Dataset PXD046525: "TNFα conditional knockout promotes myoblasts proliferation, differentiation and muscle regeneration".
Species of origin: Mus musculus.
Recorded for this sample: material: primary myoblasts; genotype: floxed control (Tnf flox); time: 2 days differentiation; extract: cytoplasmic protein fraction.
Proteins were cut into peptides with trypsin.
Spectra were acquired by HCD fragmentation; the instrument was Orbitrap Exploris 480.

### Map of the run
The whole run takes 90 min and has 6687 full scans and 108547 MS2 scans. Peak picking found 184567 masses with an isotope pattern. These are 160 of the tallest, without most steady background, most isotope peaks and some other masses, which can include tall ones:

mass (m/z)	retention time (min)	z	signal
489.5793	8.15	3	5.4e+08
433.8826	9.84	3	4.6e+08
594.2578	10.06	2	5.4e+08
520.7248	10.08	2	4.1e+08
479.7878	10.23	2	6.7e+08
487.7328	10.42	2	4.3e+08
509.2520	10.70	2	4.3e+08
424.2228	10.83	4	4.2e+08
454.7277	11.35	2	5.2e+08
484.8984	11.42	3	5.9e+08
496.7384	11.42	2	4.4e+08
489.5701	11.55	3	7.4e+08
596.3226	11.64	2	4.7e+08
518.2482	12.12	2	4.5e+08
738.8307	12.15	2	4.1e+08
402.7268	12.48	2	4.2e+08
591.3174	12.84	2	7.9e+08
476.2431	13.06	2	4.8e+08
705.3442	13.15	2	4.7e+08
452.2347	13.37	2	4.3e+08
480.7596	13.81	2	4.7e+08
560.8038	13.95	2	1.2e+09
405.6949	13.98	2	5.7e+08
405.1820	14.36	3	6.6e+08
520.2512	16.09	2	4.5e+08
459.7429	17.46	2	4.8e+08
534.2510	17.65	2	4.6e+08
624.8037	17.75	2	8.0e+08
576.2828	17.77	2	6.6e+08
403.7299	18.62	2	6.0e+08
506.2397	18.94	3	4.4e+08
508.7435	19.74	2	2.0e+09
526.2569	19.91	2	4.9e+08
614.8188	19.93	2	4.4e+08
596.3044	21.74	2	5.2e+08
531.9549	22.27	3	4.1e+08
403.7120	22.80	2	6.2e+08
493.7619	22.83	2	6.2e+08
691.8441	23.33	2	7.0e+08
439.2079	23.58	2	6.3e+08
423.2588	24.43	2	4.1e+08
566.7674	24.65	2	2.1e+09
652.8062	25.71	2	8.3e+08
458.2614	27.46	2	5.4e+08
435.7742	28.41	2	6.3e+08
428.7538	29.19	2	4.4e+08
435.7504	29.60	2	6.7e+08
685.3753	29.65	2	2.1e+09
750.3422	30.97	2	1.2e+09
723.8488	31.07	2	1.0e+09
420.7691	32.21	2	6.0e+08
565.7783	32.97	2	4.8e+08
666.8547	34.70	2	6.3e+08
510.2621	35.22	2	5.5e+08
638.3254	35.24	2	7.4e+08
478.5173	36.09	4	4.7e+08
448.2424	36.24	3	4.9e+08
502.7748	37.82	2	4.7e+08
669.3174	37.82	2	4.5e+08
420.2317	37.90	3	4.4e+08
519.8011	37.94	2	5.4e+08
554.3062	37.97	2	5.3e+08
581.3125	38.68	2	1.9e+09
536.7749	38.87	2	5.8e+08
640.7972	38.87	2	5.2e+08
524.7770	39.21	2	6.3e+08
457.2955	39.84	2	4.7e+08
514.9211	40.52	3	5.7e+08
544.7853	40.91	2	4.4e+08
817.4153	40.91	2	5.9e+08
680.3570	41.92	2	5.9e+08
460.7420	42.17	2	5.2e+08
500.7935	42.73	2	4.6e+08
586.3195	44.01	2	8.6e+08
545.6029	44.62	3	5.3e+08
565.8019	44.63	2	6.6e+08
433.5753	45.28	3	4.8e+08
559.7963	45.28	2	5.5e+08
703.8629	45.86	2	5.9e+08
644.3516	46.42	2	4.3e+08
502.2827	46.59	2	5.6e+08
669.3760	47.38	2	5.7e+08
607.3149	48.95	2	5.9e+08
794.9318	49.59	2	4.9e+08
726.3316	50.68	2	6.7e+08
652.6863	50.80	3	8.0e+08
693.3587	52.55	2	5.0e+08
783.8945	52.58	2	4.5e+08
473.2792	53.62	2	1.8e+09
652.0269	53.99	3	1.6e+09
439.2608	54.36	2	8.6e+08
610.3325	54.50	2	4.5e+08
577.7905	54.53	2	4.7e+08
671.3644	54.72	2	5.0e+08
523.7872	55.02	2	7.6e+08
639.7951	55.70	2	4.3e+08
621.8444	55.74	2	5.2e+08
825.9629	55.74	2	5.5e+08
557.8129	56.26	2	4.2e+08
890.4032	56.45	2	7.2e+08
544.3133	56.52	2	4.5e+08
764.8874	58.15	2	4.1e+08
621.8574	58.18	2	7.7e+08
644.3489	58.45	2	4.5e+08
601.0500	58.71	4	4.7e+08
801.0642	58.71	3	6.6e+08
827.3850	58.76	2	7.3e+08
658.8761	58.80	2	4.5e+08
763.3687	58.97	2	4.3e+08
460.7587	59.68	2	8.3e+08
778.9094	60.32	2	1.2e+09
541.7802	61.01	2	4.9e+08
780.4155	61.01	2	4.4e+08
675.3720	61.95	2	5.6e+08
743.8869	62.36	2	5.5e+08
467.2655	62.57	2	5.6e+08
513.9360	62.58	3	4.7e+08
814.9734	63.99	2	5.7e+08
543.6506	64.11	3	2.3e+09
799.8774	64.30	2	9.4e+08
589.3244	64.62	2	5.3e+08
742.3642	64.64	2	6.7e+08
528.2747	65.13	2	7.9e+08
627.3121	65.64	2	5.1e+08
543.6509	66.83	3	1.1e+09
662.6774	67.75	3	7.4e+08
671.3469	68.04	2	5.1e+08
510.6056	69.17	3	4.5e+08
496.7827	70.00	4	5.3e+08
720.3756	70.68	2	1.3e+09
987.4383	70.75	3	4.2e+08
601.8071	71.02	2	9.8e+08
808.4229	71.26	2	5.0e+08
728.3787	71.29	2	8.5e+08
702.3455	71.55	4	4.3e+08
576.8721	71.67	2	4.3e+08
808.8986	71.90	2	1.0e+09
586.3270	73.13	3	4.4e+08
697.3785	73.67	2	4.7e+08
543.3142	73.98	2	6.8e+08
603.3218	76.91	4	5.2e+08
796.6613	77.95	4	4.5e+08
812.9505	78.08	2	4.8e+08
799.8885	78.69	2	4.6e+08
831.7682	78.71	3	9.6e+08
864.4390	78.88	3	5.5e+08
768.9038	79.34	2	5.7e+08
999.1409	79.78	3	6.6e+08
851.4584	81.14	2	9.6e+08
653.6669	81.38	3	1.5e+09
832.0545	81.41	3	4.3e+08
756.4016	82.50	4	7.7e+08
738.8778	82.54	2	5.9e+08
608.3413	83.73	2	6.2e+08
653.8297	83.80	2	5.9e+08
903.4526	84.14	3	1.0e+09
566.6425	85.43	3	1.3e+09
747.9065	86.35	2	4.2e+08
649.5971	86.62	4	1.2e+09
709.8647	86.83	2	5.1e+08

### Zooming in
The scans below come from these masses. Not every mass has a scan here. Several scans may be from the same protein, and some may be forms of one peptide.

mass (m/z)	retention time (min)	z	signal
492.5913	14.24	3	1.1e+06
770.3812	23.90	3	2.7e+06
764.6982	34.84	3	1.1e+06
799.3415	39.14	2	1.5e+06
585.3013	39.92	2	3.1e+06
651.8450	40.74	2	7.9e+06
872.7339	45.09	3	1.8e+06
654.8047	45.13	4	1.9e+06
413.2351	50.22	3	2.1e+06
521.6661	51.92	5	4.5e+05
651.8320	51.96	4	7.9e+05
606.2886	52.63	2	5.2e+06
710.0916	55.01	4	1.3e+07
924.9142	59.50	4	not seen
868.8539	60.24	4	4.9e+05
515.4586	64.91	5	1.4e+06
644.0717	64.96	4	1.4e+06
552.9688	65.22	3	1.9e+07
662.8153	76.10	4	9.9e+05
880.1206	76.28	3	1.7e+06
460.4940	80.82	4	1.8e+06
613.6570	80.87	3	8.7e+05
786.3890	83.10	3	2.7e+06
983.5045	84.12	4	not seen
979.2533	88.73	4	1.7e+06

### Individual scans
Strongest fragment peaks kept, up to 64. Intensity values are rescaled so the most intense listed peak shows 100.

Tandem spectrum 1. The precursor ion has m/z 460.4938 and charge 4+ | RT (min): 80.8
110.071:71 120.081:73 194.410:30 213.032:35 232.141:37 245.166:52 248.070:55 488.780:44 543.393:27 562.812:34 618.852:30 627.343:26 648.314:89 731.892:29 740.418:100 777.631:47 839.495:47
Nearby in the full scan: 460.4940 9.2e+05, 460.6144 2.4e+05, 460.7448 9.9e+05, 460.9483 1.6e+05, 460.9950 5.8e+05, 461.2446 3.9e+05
Putative IDs:
  SC[Carbamidomethyl]LNQLFHVLALHMR (fairly high)
Marked peaks:
627.343 → y5
740.418 → y6
839.495 → y7
488.780 → y8^2
618.852 → y10^2
248.070 → b2
110.071 → Imm-H
120.081 → Imm-F

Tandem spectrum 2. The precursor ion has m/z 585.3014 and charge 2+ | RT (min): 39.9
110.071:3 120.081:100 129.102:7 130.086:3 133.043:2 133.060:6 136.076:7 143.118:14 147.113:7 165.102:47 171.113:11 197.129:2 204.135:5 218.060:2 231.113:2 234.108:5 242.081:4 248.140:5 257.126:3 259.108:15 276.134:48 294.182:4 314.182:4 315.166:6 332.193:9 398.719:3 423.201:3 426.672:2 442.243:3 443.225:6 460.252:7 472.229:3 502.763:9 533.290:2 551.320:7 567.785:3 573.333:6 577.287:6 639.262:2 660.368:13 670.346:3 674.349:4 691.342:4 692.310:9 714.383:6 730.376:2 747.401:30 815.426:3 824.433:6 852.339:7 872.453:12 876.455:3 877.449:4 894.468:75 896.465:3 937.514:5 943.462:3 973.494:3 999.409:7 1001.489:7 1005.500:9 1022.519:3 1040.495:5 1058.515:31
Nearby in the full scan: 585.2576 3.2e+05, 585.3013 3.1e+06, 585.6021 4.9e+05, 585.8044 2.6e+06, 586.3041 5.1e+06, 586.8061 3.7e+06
Putative IDs:
  FQFSSLQQGK (high)
Marked peaks:
147.113 → y1
204.135 → y2
332.193 → y3
460.252 → y4
573.333 → y5
660.368 → y6
747.401 → y7
894.468 → y8
1022.519 → y9
276.134 → b2
423.201 → b3
129.102 → y1-H2O
130.086 → y1-NH3
314.182 → y3-H2O
315.166 → y3-NH3
442.243 → y4-H2O
443.225 → y4-NH3
730.376 → y7-NH3
876.455 → y8-H2O
877.449 → y8-NH3
1005.500 → y9-NH3
502.763 → y9-H2O^2
259.108 → b2-NH3
248.140 → a2
257.126 → int. QQ
120.081 → Imm-F

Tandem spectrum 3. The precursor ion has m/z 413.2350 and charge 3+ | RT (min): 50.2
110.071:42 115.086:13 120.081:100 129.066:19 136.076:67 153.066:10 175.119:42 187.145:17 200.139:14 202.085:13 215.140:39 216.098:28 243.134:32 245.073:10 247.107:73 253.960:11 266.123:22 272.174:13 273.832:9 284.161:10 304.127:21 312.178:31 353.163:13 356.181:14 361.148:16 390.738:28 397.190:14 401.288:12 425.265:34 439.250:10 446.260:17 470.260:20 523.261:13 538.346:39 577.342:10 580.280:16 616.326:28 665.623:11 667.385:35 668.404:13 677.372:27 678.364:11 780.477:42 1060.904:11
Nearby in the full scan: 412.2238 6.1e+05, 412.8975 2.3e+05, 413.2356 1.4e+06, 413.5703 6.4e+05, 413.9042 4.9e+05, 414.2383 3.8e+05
Putative IDs:
  TNLELELIHR (high)
Marked peaks:
175.119 → y1
312.178 → y2
425.265 → y3
538.346 → y4
667.385 → y5
780.477 → y6
390.738 → y6^2
216.098 → b2
446.260 → y7-H2O^2
470.260 → int. NLEL
110.071 → Imm-H

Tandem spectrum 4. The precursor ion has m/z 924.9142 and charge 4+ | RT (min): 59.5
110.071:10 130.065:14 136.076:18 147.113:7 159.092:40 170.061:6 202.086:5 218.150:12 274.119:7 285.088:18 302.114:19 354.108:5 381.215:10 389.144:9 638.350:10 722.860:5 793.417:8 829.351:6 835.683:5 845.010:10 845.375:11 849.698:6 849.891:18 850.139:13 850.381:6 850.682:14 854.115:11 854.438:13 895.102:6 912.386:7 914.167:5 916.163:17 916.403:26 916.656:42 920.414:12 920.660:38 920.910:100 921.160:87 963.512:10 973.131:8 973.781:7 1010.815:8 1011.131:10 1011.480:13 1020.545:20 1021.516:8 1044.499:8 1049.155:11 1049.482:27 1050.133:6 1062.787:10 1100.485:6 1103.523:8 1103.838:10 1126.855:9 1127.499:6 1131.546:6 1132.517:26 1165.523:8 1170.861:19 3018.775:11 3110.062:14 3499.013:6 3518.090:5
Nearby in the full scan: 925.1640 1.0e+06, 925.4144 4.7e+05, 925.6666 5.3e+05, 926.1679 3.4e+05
Putative IDs:
  WDSYDNFSGHREDGMEEVVGHTQGPLDGSLYAK (fairly high)
Marked peaks:
147.113 → y1
218.150 → y2
381.215 → y3
638.350 → y6
963.512 → y9
1020.545 → y10
1044.499 → y20^2
1010.815 → y28^3
1049.155 → y29^3
1103.523 → y30^3
1132.517 → y31^3
1170.861 → y32^3
302.114 → b2
389.144 → b3
1131.546 → y11-NH3
274.119 → a2
920.414 → precursor-H2O^4
920.660 → precursor-NH3^4
110.071 → Imm-H
136.076 → Imm-Y
159.092 → Imm-W
920.910 → precursor-NH3^4+i
921.160 → precursor-NH3^4+2i
1049.482 → y29^3+i

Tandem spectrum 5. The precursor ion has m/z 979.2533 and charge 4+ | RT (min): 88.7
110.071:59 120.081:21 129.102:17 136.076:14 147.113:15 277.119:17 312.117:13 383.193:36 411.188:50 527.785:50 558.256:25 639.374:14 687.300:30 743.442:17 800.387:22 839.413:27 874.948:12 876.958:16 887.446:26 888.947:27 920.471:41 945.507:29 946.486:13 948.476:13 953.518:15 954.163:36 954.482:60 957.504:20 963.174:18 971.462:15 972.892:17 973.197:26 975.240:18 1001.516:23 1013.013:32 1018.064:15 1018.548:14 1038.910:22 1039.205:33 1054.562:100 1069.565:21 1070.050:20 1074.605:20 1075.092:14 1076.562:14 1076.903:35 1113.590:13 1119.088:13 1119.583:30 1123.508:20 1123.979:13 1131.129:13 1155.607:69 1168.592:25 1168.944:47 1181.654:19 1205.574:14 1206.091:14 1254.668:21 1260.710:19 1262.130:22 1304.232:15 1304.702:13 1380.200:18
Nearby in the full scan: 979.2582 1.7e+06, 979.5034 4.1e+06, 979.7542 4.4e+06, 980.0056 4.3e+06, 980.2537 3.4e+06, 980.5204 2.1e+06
Putative IDs:
  [Gln->pyro-Glu]-QEAVFEILDKPGETHVIPYEMLHVTPPMSAPDVLK (fairly high)
Marked peaks:
147.113 → y1
957.504 → y9
1054.562 → y10
527.785 → y10^2
1155.607 → y11
1254.668 → y12
1013.013 → y18^2
1069.565 → y19^2
1119.088 → y20^2
1076.562 → y29^3
1119.583 → y30^3
1168.592 → y31^3
312.117 → b3
411.188 → b4
558.256 → b5
687.300 → b6
800.387 → b7
839.413 → b15^2
888.947 → b16^2
1205.574 → b21^2
1262.130 → b22^2
887.446 → b23^3
1380.200 → b24^2
920.471 → b24^3
954.163 → b25^3
129.102 → y1-H2O
383.193 → a4
277.119 → int. FE
110.071 → Imm-H
120.081 → Imm-F
136.076 → Imm-Y
1076.903 → y29^3+i

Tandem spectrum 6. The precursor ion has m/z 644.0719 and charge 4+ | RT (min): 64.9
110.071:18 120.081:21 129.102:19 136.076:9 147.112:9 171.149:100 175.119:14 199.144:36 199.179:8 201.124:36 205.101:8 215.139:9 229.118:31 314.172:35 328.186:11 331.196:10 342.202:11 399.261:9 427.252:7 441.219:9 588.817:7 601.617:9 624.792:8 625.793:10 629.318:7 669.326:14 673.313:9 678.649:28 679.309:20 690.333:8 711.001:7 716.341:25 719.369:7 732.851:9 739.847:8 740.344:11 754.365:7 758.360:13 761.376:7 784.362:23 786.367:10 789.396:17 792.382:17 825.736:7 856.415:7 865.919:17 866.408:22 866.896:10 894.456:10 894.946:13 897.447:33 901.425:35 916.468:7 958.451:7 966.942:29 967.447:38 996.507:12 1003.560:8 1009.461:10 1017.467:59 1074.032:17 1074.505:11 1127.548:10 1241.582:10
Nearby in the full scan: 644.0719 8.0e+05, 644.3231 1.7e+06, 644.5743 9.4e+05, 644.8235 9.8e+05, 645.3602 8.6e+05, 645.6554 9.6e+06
Putative IDs:
  VVDLLTMASQHHNMVLDVEHER (high)
Marked peaks:
175.119 → y1
441.219 → y3
669.326 → y5
784.362 → y6
897.447 → y7
996.507 → y8
1127.548 → y9
1241.582 → y10
758.360 → y12^2
865.919 → y14^2
901.425 → y15^2
966.942 → y16^2
1017.467 → y17^2
678.649 → y17^3
716.341 → y18^3
792.382 → y20^3
199.144 → b2
314.172 → b3
427.252 → b4
789.396 → b14^2
171.149 → a2
399.261 → a4
201.124 → int. DL-CO
215.139 → int. LT
229.118 → int. DL
328.186 → int. VDL
342.202 → int. DLL
110.071 → Imm-H
967.447 → y16^2+i

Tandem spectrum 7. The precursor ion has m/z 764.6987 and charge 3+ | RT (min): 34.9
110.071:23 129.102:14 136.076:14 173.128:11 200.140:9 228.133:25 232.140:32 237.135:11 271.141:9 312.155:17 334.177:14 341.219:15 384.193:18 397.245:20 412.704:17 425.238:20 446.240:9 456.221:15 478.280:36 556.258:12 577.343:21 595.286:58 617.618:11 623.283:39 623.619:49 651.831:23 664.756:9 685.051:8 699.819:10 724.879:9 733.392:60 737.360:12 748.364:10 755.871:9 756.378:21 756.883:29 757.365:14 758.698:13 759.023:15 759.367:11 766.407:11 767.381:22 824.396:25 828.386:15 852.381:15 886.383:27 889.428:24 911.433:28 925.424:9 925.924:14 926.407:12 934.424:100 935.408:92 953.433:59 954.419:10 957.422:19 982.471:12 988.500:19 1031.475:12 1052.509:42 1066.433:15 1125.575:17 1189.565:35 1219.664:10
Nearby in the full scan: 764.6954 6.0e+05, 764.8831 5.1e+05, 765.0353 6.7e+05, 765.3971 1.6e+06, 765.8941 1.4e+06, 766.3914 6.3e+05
Putative IDs:
  [Gln->pyro-Glu]-QSLLPDKEGTEEASGPSHVDGR (high)
Marked peaks:
232.140 → y2
446.240 → y4
767.381 → y7
384.193 → y7^2
824.396 → y8
412.704 → y8^2
911.433 → y9
456.221 → y9^2
982.471 → y10
556.258 → y11^2
699.819 → y14^2
828.386 → y16^2
934.424 → y18^2
312.155 → b3
425.238 → b4
925.424 → y18-H2O^2
397.245 → a4
758.698 → precursor-H2O^3
759.023 → precursor-NH3^3
110.071 → Imm-H
925.924 → y18-H2O^2+i
Another precursor seems to contribute: NLLHVTDTGVGM[Oxidation]TR [z=2] - b2 228.133, b3 341.219, b4 478.280, b5 577.343, y7 737.360, y9 953.433, y10 1052.509, y11 1189.565

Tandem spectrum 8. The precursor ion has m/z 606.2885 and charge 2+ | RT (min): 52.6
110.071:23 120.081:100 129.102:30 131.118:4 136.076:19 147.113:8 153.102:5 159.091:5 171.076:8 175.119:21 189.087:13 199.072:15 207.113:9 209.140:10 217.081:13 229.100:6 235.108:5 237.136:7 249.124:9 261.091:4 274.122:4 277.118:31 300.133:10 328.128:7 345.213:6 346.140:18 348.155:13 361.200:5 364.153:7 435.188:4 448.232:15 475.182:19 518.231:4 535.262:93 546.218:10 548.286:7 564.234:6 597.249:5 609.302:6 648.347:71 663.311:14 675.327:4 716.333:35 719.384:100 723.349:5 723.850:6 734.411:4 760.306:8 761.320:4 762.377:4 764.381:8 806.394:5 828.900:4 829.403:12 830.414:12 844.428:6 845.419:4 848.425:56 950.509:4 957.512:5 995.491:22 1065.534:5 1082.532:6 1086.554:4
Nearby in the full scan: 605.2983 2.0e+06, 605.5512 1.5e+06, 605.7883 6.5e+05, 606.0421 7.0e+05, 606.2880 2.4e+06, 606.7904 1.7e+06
Putative IDs:
  ESFEAISSWR (high)
Marked peaks:
175.119 → y1
361.200 → y2
448.232 → y3
535.262 → y4
648.347 → y5
719.384 → y6
848.425 → y7
995.491 → y8
1082.532 → y9
217.081 → b2
364.153 → b3
564.234 → b5
518.231 → y4-NH3
830.414 → y7-H2O
199.072 → b2-H2O
346.140 → b3-H2O
475.182 → b4-H2O
546.218 → b5-H2O
189.087 → a2
207.113 → int. SF-CO
235.108 → int. SF
249.124 → int. FE-CO
277.118 → int. FE
348.155 → int. FEA
435.188 → int. SFEA
120.081 → Imm-F
159.091 → Imm-W

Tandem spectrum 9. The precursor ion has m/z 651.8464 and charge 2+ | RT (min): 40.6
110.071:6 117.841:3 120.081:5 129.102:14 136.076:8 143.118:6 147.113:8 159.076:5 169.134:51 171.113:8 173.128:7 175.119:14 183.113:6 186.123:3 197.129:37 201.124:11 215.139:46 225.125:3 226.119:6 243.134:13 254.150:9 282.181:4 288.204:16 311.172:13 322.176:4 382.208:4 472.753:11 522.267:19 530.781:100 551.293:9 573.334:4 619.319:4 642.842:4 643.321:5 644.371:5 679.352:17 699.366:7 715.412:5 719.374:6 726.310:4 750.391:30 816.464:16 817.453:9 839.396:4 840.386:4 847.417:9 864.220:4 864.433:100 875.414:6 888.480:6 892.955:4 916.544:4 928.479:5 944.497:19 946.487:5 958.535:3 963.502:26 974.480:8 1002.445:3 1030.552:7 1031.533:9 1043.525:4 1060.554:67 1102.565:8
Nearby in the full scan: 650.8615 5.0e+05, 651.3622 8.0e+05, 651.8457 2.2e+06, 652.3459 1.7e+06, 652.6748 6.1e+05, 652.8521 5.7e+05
Putative IDs:
  ELPVNAQNYVR (fairly high)
Marked peaks:
175.119 → y1
551.293 → y4
679.352 → y5
750.391 → y6
864.433 → y7
963.502 → y8
1060.554 → y9
530.781 → y9^2
243.134 → b2
1043.525 → y9-NH3
522.267 → y9-NH3^2
225.125 → b2-H2O
322.176 → b3-H2O
215.139 → a2
642.842 → precursor-H2O^2
169.134 → int. PV-CO
197.129 → int. PV
311.172 → int. PVN
382.208 → int. PVNA
136.076 → Imm-Y

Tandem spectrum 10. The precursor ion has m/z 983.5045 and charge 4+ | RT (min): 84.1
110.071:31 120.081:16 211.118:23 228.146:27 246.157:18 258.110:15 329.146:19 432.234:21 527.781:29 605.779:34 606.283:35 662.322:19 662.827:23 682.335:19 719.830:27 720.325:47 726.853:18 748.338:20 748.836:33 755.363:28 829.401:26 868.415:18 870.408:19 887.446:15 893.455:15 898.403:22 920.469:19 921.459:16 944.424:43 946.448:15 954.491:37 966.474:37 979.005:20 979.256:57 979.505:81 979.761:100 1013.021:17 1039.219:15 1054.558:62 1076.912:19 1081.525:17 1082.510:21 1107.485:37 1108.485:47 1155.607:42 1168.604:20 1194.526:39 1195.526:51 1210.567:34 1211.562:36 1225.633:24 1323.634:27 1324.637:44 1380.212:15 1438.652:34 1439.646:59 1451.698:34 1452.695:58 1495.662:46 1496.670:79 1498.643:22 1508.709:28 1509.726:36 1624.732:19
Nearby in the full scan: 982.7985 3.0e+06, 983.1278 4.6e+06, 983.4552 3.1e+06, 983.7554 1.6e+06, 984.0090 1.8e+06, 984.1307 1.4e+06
Against scan 5, this peptide measures about 17.00 Da heavier. The peaks in common include scan 5's y10, y10^2, y11, y18^2 and y31^3.
Putative IDs:
  QEAVFEILDKPGETHVIPYEMLHVTPPMSAPDVLK (low)
Marked peaks:
1054.558 → y10
527.781 → y10^2
1155.607 → y11
1013.021 → y18^2
1168.604 → y31^3
258.110 → b2
329.146 → b3
1380.212 → b24-NH3^2
979.005 → precursor-H2O^4
979.256 → precursor-NH3^4
110.071 → Imm-H
120.081 → Imm-F
979.505 → precursor-NH3^4+i
979.761 → precursor-NH3^4+2i
Another precursor seems to contribute: ARPPGQEMVDELQGPFSYDFSYWAR [z=3] - b2 228.146, y2 246.157, y3 432.234, y5 682.335, y6 829.401, y7 944.424, y8 1107.485, y9 1194.526, b12 1323.634, y11 1438.652, b13 1451.698, y12 1495.662, b14 1508.709

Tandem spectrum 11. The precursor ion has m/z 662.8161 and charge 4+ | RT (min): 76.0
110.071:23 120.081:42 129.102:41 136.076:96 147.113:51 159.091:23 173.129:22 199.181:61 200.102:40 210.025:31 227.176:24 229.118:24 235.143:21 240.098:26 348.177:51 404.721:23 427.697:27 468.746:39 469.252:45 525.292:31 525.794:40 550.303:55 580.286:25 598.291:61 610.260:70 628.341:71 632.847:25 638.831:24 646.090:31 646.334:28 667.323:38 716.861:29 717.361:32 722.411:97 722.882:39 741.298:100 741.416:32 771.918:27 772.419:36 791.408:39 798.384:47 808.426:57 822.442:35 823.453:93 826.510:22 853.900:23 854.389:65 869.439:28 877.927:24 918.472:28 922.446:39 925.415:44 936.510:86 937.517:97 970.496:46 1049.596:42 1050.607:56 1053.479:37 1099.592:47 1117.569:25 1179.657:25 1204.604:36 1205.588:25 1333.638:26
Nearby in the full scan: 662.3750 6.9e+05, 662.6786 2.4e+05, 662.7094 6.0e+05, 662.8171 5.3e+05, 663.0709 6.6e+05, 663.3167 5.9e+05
Putative IDs:
  SHQEQMLAQYVESFTQGSIEAHK (high)
Marked peaks:
147.113 → y1
869.439 → y8
970.496 → y9
1117.569 → y10
1204.604 → y11
1333.638 → y12
667.323 → y12^2
716.861 → y13^2
798.384 → y14^2
610.260 → b5
741.298 → b6
854.389 → b7
427.697 → b7^2
925.415 → b8
1053.479 → b9
129.102 → y1-H2O
853.900 → y15-NH3^2
110.071 → Imm-H
120.081 → Imm-F
136.076 → Imm-Y
717.361 → y13^2+i

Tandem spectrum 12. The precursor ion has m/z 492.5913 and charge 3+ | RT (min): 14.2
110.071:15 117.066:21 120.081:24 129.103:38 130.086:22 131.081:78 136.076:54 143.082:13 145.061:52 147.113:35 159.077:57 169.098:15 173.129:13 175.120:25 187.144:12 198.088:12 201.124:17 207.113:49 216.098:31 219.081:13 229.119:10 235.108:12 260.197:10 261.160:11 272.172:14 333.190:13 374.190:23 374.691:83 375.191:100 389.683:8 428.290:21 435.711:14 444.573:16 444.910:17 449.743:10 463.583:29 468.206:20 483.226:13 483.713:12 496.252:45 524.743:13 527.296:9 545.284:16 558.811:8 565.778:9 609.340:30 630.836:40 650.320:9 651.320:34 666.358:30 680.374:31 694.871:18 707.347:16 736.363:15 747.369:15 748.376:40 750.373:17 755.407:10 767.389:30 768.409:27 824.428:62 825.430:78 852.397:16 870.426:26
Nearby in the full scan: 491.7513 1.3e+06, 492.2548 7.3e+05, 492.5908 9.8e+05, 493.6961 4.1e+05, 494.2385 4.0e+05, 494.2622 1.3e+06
Putative IDs:
  SGAGSHATHELPAIK (high)
Marked peaks:
147.113 → y1
260.197 → y2
428.290 → y4
558.811 → y10^2
630.836 → y12^2
666.358 → y13^2
444.573 → y13^3
694.871 → y14^2
463.583 → y14^3
145.061 → b2
216.098 → b3
468.206 → b10^2
524.743 → b11^2
129.103 → y1-H2O
130.086 → y1-NH3
198.088 → b3-H2O
117.066 → a2
110.071 → Imm-H
444.910 → y13^3+i
Another precursor seems to contribute: SAGSALYASR [z=2] - b2 159.077, y1 175.120, y3 333.190, y4 496.252, y6 680.374, y8 824.428

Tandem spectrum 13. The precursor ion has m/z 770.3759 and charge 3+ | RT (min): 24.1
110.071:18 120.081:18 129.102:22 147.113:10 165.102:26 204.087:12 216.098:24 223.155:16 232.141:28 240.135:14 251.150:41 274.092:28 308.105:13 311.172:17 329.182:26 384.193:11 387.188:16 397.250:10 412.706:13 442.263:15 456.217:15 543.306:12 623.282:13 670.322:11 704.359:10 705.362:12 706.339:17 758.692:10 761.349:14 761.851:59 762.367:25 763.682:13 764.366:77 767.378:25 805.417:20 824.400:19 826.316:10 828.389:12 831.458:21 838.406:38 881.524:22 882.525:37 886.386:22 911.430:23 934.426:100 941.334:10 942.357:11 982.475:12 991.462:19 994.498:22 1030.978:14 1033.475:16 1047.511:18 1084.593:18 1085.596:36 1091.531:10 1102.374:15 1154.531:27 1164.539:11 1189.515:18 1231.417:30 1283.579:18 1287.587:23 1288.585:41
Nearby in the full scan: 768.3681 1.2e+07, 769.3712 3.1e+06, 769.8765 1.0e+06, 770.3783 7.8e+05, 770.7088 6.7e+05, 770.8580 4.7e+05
Relative to scan 7, this peptide measures about 17.03 Da heavier. Recurring here: scan 7's y7^2, y8, y8^2, y9, y9^2, y10, y16^2 and y18^2. Moved by the same mass: that scan's b3 to 329.182, b4 to 442.263.
Putative IDs:
  QSLLPDKEGTEEASGPSHVDGR (fairly high)
Marked peaks:
232.141 → y2
670.322 → y6
767.378 → y7
384.193 → y7^2
824.400 → y8
412.706 → y8^2
911.430 → y9
456.217 → y9^2
982.475 → y10
828.389 → y16^2
934.426 → y18^2
1047.511 → y20^2
216.098 → b2
329.182 → b3
442.263 → b4
311.172 → b3-H2O
1030.978 → b20-NH3^2
764.366 → precursor-H2O^3
110.071 → Imm-H

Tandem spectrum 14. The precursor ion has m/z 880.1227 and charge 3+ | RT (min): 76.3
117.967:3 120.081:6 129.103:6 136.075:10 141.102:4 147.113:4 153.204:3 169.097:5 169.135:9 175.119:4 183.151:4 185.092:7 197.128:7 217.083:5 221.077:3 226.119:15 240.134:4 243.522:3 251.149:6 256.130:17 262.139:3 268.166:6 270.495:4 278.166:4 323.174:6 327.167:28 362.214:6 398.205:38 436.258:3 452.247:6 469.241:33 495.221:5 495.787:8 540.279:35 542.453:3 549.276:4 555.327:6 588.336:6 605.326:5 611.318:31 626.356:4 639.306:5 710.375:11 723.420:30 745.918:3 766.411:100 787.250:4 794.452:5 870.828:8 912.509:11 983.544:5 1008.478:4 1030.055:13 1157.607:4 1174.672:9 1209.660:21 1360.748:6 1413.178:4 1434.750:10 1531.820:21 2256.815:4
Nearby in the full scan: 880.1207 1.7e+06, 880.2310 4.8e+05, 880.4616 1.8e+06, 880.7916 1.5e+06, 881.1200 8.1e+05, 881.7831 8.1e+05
Putative IDs:
  [Acetyl]-AAAAAAAAVGDPQPPQPEAPAQGLALDK (high)
Marked peaks:
147.113 → y1
262.139 → y2
912.509 → y9
983.544 → y10
1209.660 → y12
605.326 → y12^2
1434.750 → y14
1531.820 → y15
766.411 → y15^2
185.092 → b2
256.130 → b3
327.167 → b4
398.205 → b5
469.241 → b6
540.279 → b7
611.318 → b8
710.375 → b9
129.103 → y1-H2O
141.102 → int. AP-CO
169.097 → int. AP
226.119 → int. PQ
240.134 → int. APA
323.174 → int. PQP

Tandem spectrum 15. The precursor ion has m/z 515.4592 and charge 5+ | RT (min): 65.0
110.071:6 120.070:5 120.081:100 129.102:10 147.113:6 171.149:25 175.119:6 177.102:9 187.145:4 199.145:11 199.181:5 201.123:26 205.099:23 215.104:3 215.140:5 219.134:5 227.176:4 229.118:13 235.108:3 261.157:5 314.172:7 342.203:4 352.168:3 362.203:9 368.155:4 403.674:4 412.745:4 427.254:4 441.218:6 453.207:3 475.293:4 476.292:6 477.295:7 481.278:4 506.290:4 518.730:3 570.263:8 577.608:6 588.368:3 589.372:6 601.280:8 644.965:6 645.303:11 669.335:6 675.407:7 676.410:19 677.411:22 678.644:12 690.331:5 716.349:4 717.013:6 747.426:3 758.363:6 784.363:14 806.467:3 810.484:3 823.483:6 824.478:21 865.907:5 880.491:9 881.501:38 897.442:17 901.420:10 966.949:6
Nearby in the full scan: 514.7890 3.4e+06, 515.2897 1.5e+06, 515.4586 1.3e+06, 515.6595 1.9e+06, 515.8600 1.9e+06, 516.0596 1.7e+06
Same neutral mass as scan 6, at another charge and at about the same time. Recurring here: scan 6's y6, y7, y12^2, y14^2, y15^2, y16^2, y17^3 and y18^3.
Putative IDs:
  VVDLLTMASQHHNMVLDVEHER (high)
Marked peaks:
175.119 → y1
441.218 → y3
570.263 → y4
669.335 → y5
784.363 → y6
897.442 → y7
758.363 → y12^2
865.907 → y14^2
577.608 → y14^3
901.420 → y15^2
601.280 → y15^3
966.949 → y16^2
644.965 → y16^3
678.644 → y17^3
716.349 → y18^3
199.145 → b2
314.172 → b3
427.254 → b4
171.149 → a2
342.203 → int. DLL
110.071 → Imm-H
645.303 → y16^3+i

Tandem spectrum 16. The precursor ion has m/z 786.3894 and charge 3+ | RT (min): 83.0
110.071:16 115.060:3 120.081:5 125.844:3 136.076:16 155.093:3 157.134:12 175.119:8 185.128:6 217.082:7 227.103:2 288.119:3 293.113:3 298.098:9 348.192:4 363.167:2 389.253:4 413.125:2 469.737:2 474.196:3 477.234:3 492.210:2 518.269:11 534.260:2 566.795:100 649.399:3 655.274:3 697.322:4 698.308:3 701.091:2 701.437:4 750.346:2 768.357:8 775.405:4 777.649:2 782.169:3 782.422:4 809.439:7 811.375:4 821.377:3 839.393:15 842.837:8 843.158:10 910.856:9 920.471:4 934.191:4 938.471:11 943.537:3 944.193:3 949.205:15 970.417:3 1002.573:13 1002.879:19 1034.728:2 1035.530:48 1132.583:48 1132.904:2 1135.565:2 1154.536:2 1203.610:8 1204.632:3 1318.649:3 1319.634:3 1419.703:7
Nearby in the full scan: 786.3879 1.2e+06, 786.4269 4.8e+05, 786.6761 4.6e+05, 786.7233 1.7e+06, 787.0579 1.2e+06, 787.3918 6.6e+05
Putative IDs:
  ALYEGYAAVTDAPPEC[Carbamidomethyl]FLTLR (high)
Marked peaks:
175.119 → y1
389.253 → y3
649.399 → y5
809.439 → y6
469.737 → y7^2
1035.530 → y8
518.269 → y8^2
1132.583 → y9
566.795 → y9^2
1203.610 → y10
1318.649 → y11
185.128 → b2
348.192 → b3
477.234 → b4
534.260 → b5
697.322 → b6
768.357 → b7
839.393 → b8
938.471 → b9
1154.536 → b11
920.471 → y7-H2O
750.346 → b7-H2O
821.377 → b8-H2O
157.134 → a2
217.082 → int. TD
227.103 → int. PE
288.119 → int. TDA
293.113 → int. YE
363.167 → int. GYAA
120.081 → Imm-F
136.076 → Imm-Y

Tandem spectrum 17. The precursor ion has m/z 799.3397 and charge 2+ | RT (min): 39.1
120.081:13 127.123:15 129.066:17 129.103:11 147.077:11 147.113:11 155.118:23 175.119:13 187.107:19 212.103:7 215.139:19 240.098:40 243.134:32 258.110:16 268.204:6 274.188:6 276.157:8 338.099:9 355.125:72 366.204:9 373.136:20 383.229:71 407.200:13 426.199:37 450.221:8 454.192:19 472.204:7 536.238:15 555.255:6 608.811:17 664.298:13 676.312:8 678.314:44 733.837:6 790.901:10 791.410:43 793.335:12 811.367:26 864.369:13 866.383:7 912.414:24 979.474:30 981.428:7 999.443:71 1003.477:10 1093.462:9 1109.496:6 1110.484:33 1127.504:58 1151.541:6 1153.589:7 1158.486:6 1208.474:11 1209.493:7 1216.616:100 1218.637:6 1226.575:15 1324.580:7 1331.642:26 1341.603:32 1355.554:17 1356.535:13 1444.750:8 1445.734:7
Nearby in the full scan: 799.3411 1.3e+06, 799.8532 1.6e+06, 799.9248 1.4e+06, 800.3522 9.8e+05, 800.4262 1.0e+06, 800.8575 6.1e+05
Putative IDs:
  IEFDNDADPMSESK (fairly high)
Marked peaks:
147.113 → y1
450.221 → y4
678.314 → y6
793.335 → y7
864.369 → y8
1093.462 → y10
1208.474 → y11
1355.554 → y12
243.134 → b2
129.103 → y1-H2O
215.139 → a2
120.081 → Imm-F

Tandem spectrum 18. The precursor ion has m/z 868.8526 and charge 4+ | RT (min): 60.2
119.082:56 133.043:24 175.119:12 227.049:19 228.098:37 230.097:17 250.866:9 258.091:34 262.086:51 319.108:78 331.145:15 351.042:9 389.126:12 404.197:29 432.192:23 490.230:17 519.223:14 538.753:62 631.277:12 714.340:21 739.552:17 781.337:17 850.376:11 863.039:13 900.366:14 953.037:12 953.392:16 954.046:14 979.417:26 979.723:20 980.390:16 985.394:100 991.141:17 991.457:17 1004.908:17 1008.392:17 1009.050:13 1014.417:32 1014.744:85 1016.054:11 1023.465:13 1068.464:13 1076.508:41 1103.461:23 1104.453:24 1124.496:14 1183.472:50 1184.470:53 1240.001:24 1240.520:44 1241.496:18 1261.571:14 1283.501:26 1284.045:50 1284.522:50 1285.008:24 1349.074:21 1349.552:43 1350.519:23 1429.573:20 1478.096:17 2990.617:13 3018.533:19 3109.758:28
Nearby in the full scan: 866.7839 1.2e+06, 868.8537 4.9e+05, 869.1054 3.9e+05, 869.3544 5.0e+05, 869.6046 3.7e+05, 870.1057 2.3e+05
Putative IDs:
  TC[Carbamidomethyl]GISPC[Carbamidomethyl]MSLC[Carbamidomethyl]AEC[Carbamidomethyl]FHQGDHTGHDFNMFR (high)
Marked peaks:
175.119 → y1
714.340 → y5
1023.465 → y8
1124.496 → y9
1261.571 → y10
631.277 → y10^2
781.337 → y13^2
1103.461 → y18^2
1183.472 → y19^2
1240.001 → y20^2
953.037 → y23^3
985.394 → y24^3
1014.417 → y25^3
262.086 → b2
319.108 → b3
432.192 → b4
519.223 → b5
404.197 → a4
331.145 → int. C[Carbamidomethyl]GI
133.043 → Imm-C(cam)
1014.744 → y25^3+i

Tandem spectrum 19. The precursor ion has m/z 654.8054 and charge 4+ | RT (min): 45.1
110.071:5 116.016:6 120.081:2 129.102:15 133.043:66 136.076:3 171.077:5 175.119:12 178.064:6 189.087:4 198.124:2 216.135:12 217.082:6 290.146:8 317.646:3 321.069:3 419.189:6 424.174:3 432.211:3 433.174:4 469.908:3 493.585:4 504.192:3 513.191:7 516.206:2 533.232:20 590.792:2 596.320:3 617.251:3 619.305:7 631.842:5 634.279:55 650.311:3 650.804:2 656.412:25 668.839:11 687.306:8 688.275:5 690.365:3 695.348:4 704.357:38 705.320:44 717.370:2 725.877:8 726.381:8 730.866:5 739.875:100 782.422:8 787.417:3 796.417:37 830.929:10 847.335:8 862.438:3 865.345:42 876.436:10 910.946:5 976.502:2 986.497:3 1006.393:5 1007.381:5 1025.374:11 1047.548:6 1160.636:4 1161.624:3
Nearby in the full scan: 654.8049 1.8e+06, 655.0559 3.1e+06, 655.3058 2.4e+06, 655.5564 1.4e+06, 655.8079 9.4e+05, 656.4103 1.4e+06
Putative IDs:
  SESKPIC[Carbamidomethyl]AIGHGVAALC[Carbamidomethyl]C[Carbamidomethyl]ATNEDR (high)
Marked peaks:
175.119 → y1
290.146 → y2
419.189 → y3
533.232 → y4
634.279 → y5
317.646 → y5^2
705.320 → y6
865.345 → y7
433.174 → y7^2
1025.374 → y8
513.191 → y8^2
217.082 → b2
432.211 → b4
986.497 → b9
590.792 → b11^2
619.305 → b12^2
668.839 → b13^2
704.357 → b14^2
469.908 → b14^3
739.875 → b15^2
493.585 → b15^3
796.417 → b16^2
876.436 → b17^2
516.206 → y4-NH3
617.251 → y5-NH3
687.306 → y6-H2O
847.335 → y7-H2O
424.174 → y7-H2O^2
504.192 → y8-H2O^2
695.348 → b14-H2O^2
730.866 → b15-H2O^2
787.417 → b16-H2O^2
189.087 → a2
650.311 → precursor-H2O^4
198.124 → int. SK-H2O
216.135 → int. SK
321.069 → int. C[Carbamidomethyl]C[Carbamidomethyl]
110.071 → Imm-H
133.043 → Imm-C(cam)

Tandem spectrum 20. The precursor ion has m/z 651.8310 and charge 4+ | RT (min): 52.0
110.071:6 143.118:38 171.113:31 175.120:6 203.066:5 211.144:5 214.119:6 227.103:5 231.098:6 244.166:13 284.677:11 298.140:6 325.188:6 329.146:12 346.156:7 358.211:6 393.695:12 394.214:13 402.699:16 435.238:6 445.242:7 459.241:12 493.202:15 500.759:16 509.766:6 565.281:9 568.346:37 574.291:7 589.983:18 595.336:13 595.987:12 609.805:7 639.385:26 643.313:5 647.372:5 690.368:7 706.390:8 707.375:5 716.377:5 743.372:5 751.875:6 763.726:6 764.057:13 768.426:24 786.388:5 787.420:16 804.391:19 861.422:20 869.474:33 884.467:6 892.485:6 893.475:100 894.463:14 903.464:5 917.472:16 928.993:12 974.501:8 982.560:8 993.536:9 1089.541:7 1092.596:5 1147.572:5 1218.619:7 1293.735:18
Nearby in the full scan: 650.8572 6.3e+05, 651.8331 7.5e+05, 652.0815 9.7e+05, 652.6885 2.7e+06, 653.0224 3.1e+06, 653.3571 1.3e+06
Putative IDs:
  DSLPELQLHFSPGHSTAPPPSPHR (fairly high)
Marked peaks:
175.120 → y1
690.368 → y6
787.420 → y7
394.214 → y7^2
786.388 → y15^2
763.726 → y21^3
203.066 → b2
298.140 → b3-H2O
1089.541 → b21-H2O^2
110.071 → Imm-H
764.057 → y21^3+i
Another precursor seems to contribute: VAPEEHPTLLTEAPLNPK [z=3] - b2 171.113, y2 244.166, y3 358.211, y5 568.346, y6 639.385, y7 768.426, y8 869.474, b9 974.501, y9 982.560, y12 1293.735

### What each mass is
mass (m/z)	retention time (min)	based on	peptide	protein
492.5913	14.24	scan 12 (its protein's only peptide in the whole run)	SGAGSHATHELPAIK	Uri1 (rests on one peptide)
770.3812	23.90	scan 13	QSLLPDKEGTEEASGPSHVDGR	Tjap1
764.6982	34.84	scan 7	[Gln->pyro-Glu]-QSLLPDKEGTEEASGPSHVDGR	Tjap1
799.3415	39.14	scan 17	IEFDNDADPMSESK	Itga6
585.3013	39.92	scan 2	FQFSSLQQGK	Mfsd10
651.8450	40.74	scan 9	ELPVNAQNYVR	-
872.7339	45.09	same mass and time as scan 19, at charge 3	SESKPIC[Carbamidomethyl]AIGHGVAALC[Carbamidomethyl]C[Carbamidomethyl]ATNEDR	Gatd1
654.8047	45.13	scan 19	SESKPIC[Carbamidomethyl]AIGHGVAALC[Carbamidomethyl]C[Carbamidomethyl]ATNEDR	Gatd1
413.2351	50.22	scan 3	TNLELELIHR	Ubr3
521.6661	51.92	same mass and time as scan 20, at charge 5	DSLPELQLHFSPGHSTAPPPSPHR	Tjap1
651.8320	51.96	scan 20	DSLPELQLHFSPGHSTAPPPSPHR	Tjap1
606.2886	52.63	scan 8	ESFEAISSWR	Rab23
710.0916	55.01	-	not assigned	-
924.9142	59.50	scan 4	WDSYDNFSGHREDGMEEVVGHTQGPLDGSLYAK	Tns1
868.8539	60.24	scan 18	TC[Carbamidomethyl]GISPC[Carbamidomethyl]MSLC[Carbamidomethyl]AEC[Carbamidomethyl]FHQGDHTGHDFNMFR	Ubr3
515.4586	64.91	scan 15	VVDLLTMASQHHNMVLDVEHER	Ubr3
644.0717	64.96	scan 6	VVDLLTMASQHHNMVLDVEHER	Ubr3
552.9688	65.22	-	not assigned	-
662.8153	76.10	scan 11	SHQEQMLAQYVESFTQGSIEAHK	Dpp3
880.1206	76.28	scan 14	[Acetyl]-AAAAAAAAVGDPQPPQPEAPAQGLALDK	Ubr3
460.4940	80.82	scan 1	SC[Carbamidomethyl]LNQLFHVLALHMR	Ubr3
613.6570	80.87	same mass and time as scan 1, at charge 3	SC[Carbamidomethyl]LNQLFHVLALHMR	Ubr3
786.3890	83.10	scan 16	ALYEGYAAVTDAPPEC[Carbamidomethyl]FLTLR	Dpp3
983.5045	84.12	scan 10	QEAVFEILDKPGETHVIPYEMLHVTPPMSAPDVLK (uncertain)	Sqor, if the peptide is right
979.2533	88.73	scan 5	[Gln->pyro-Glu]-QEAVFEILDKPGETHVIPYEMLHVTPPMSAPDVLK	Sqor

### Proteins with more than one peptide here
- Scans 1, 3, 6, 14, 15 and 18: 5 peptides of E3 ubiquitin-protein ligase UBR3 (Ubr3, Q5U430). These scans cover residues 2-29, 135-163, 738-759, 1457-1466 and 1482-1496 of its 1889 residues.
- Scans 7, 13 and 20: 2 peptides of Tight junction-associated protein 1 (Tjap1, Q9DCD5). These scans cover residues 432-455 and 489-510 of its 549 residues.
- Scans 11 and 16: 2 peptides of Dipeptidyl peptidase 3 (Dpp3, Q99KK7). These scans cover residues 272-294 and 639-659 of its 738 residues.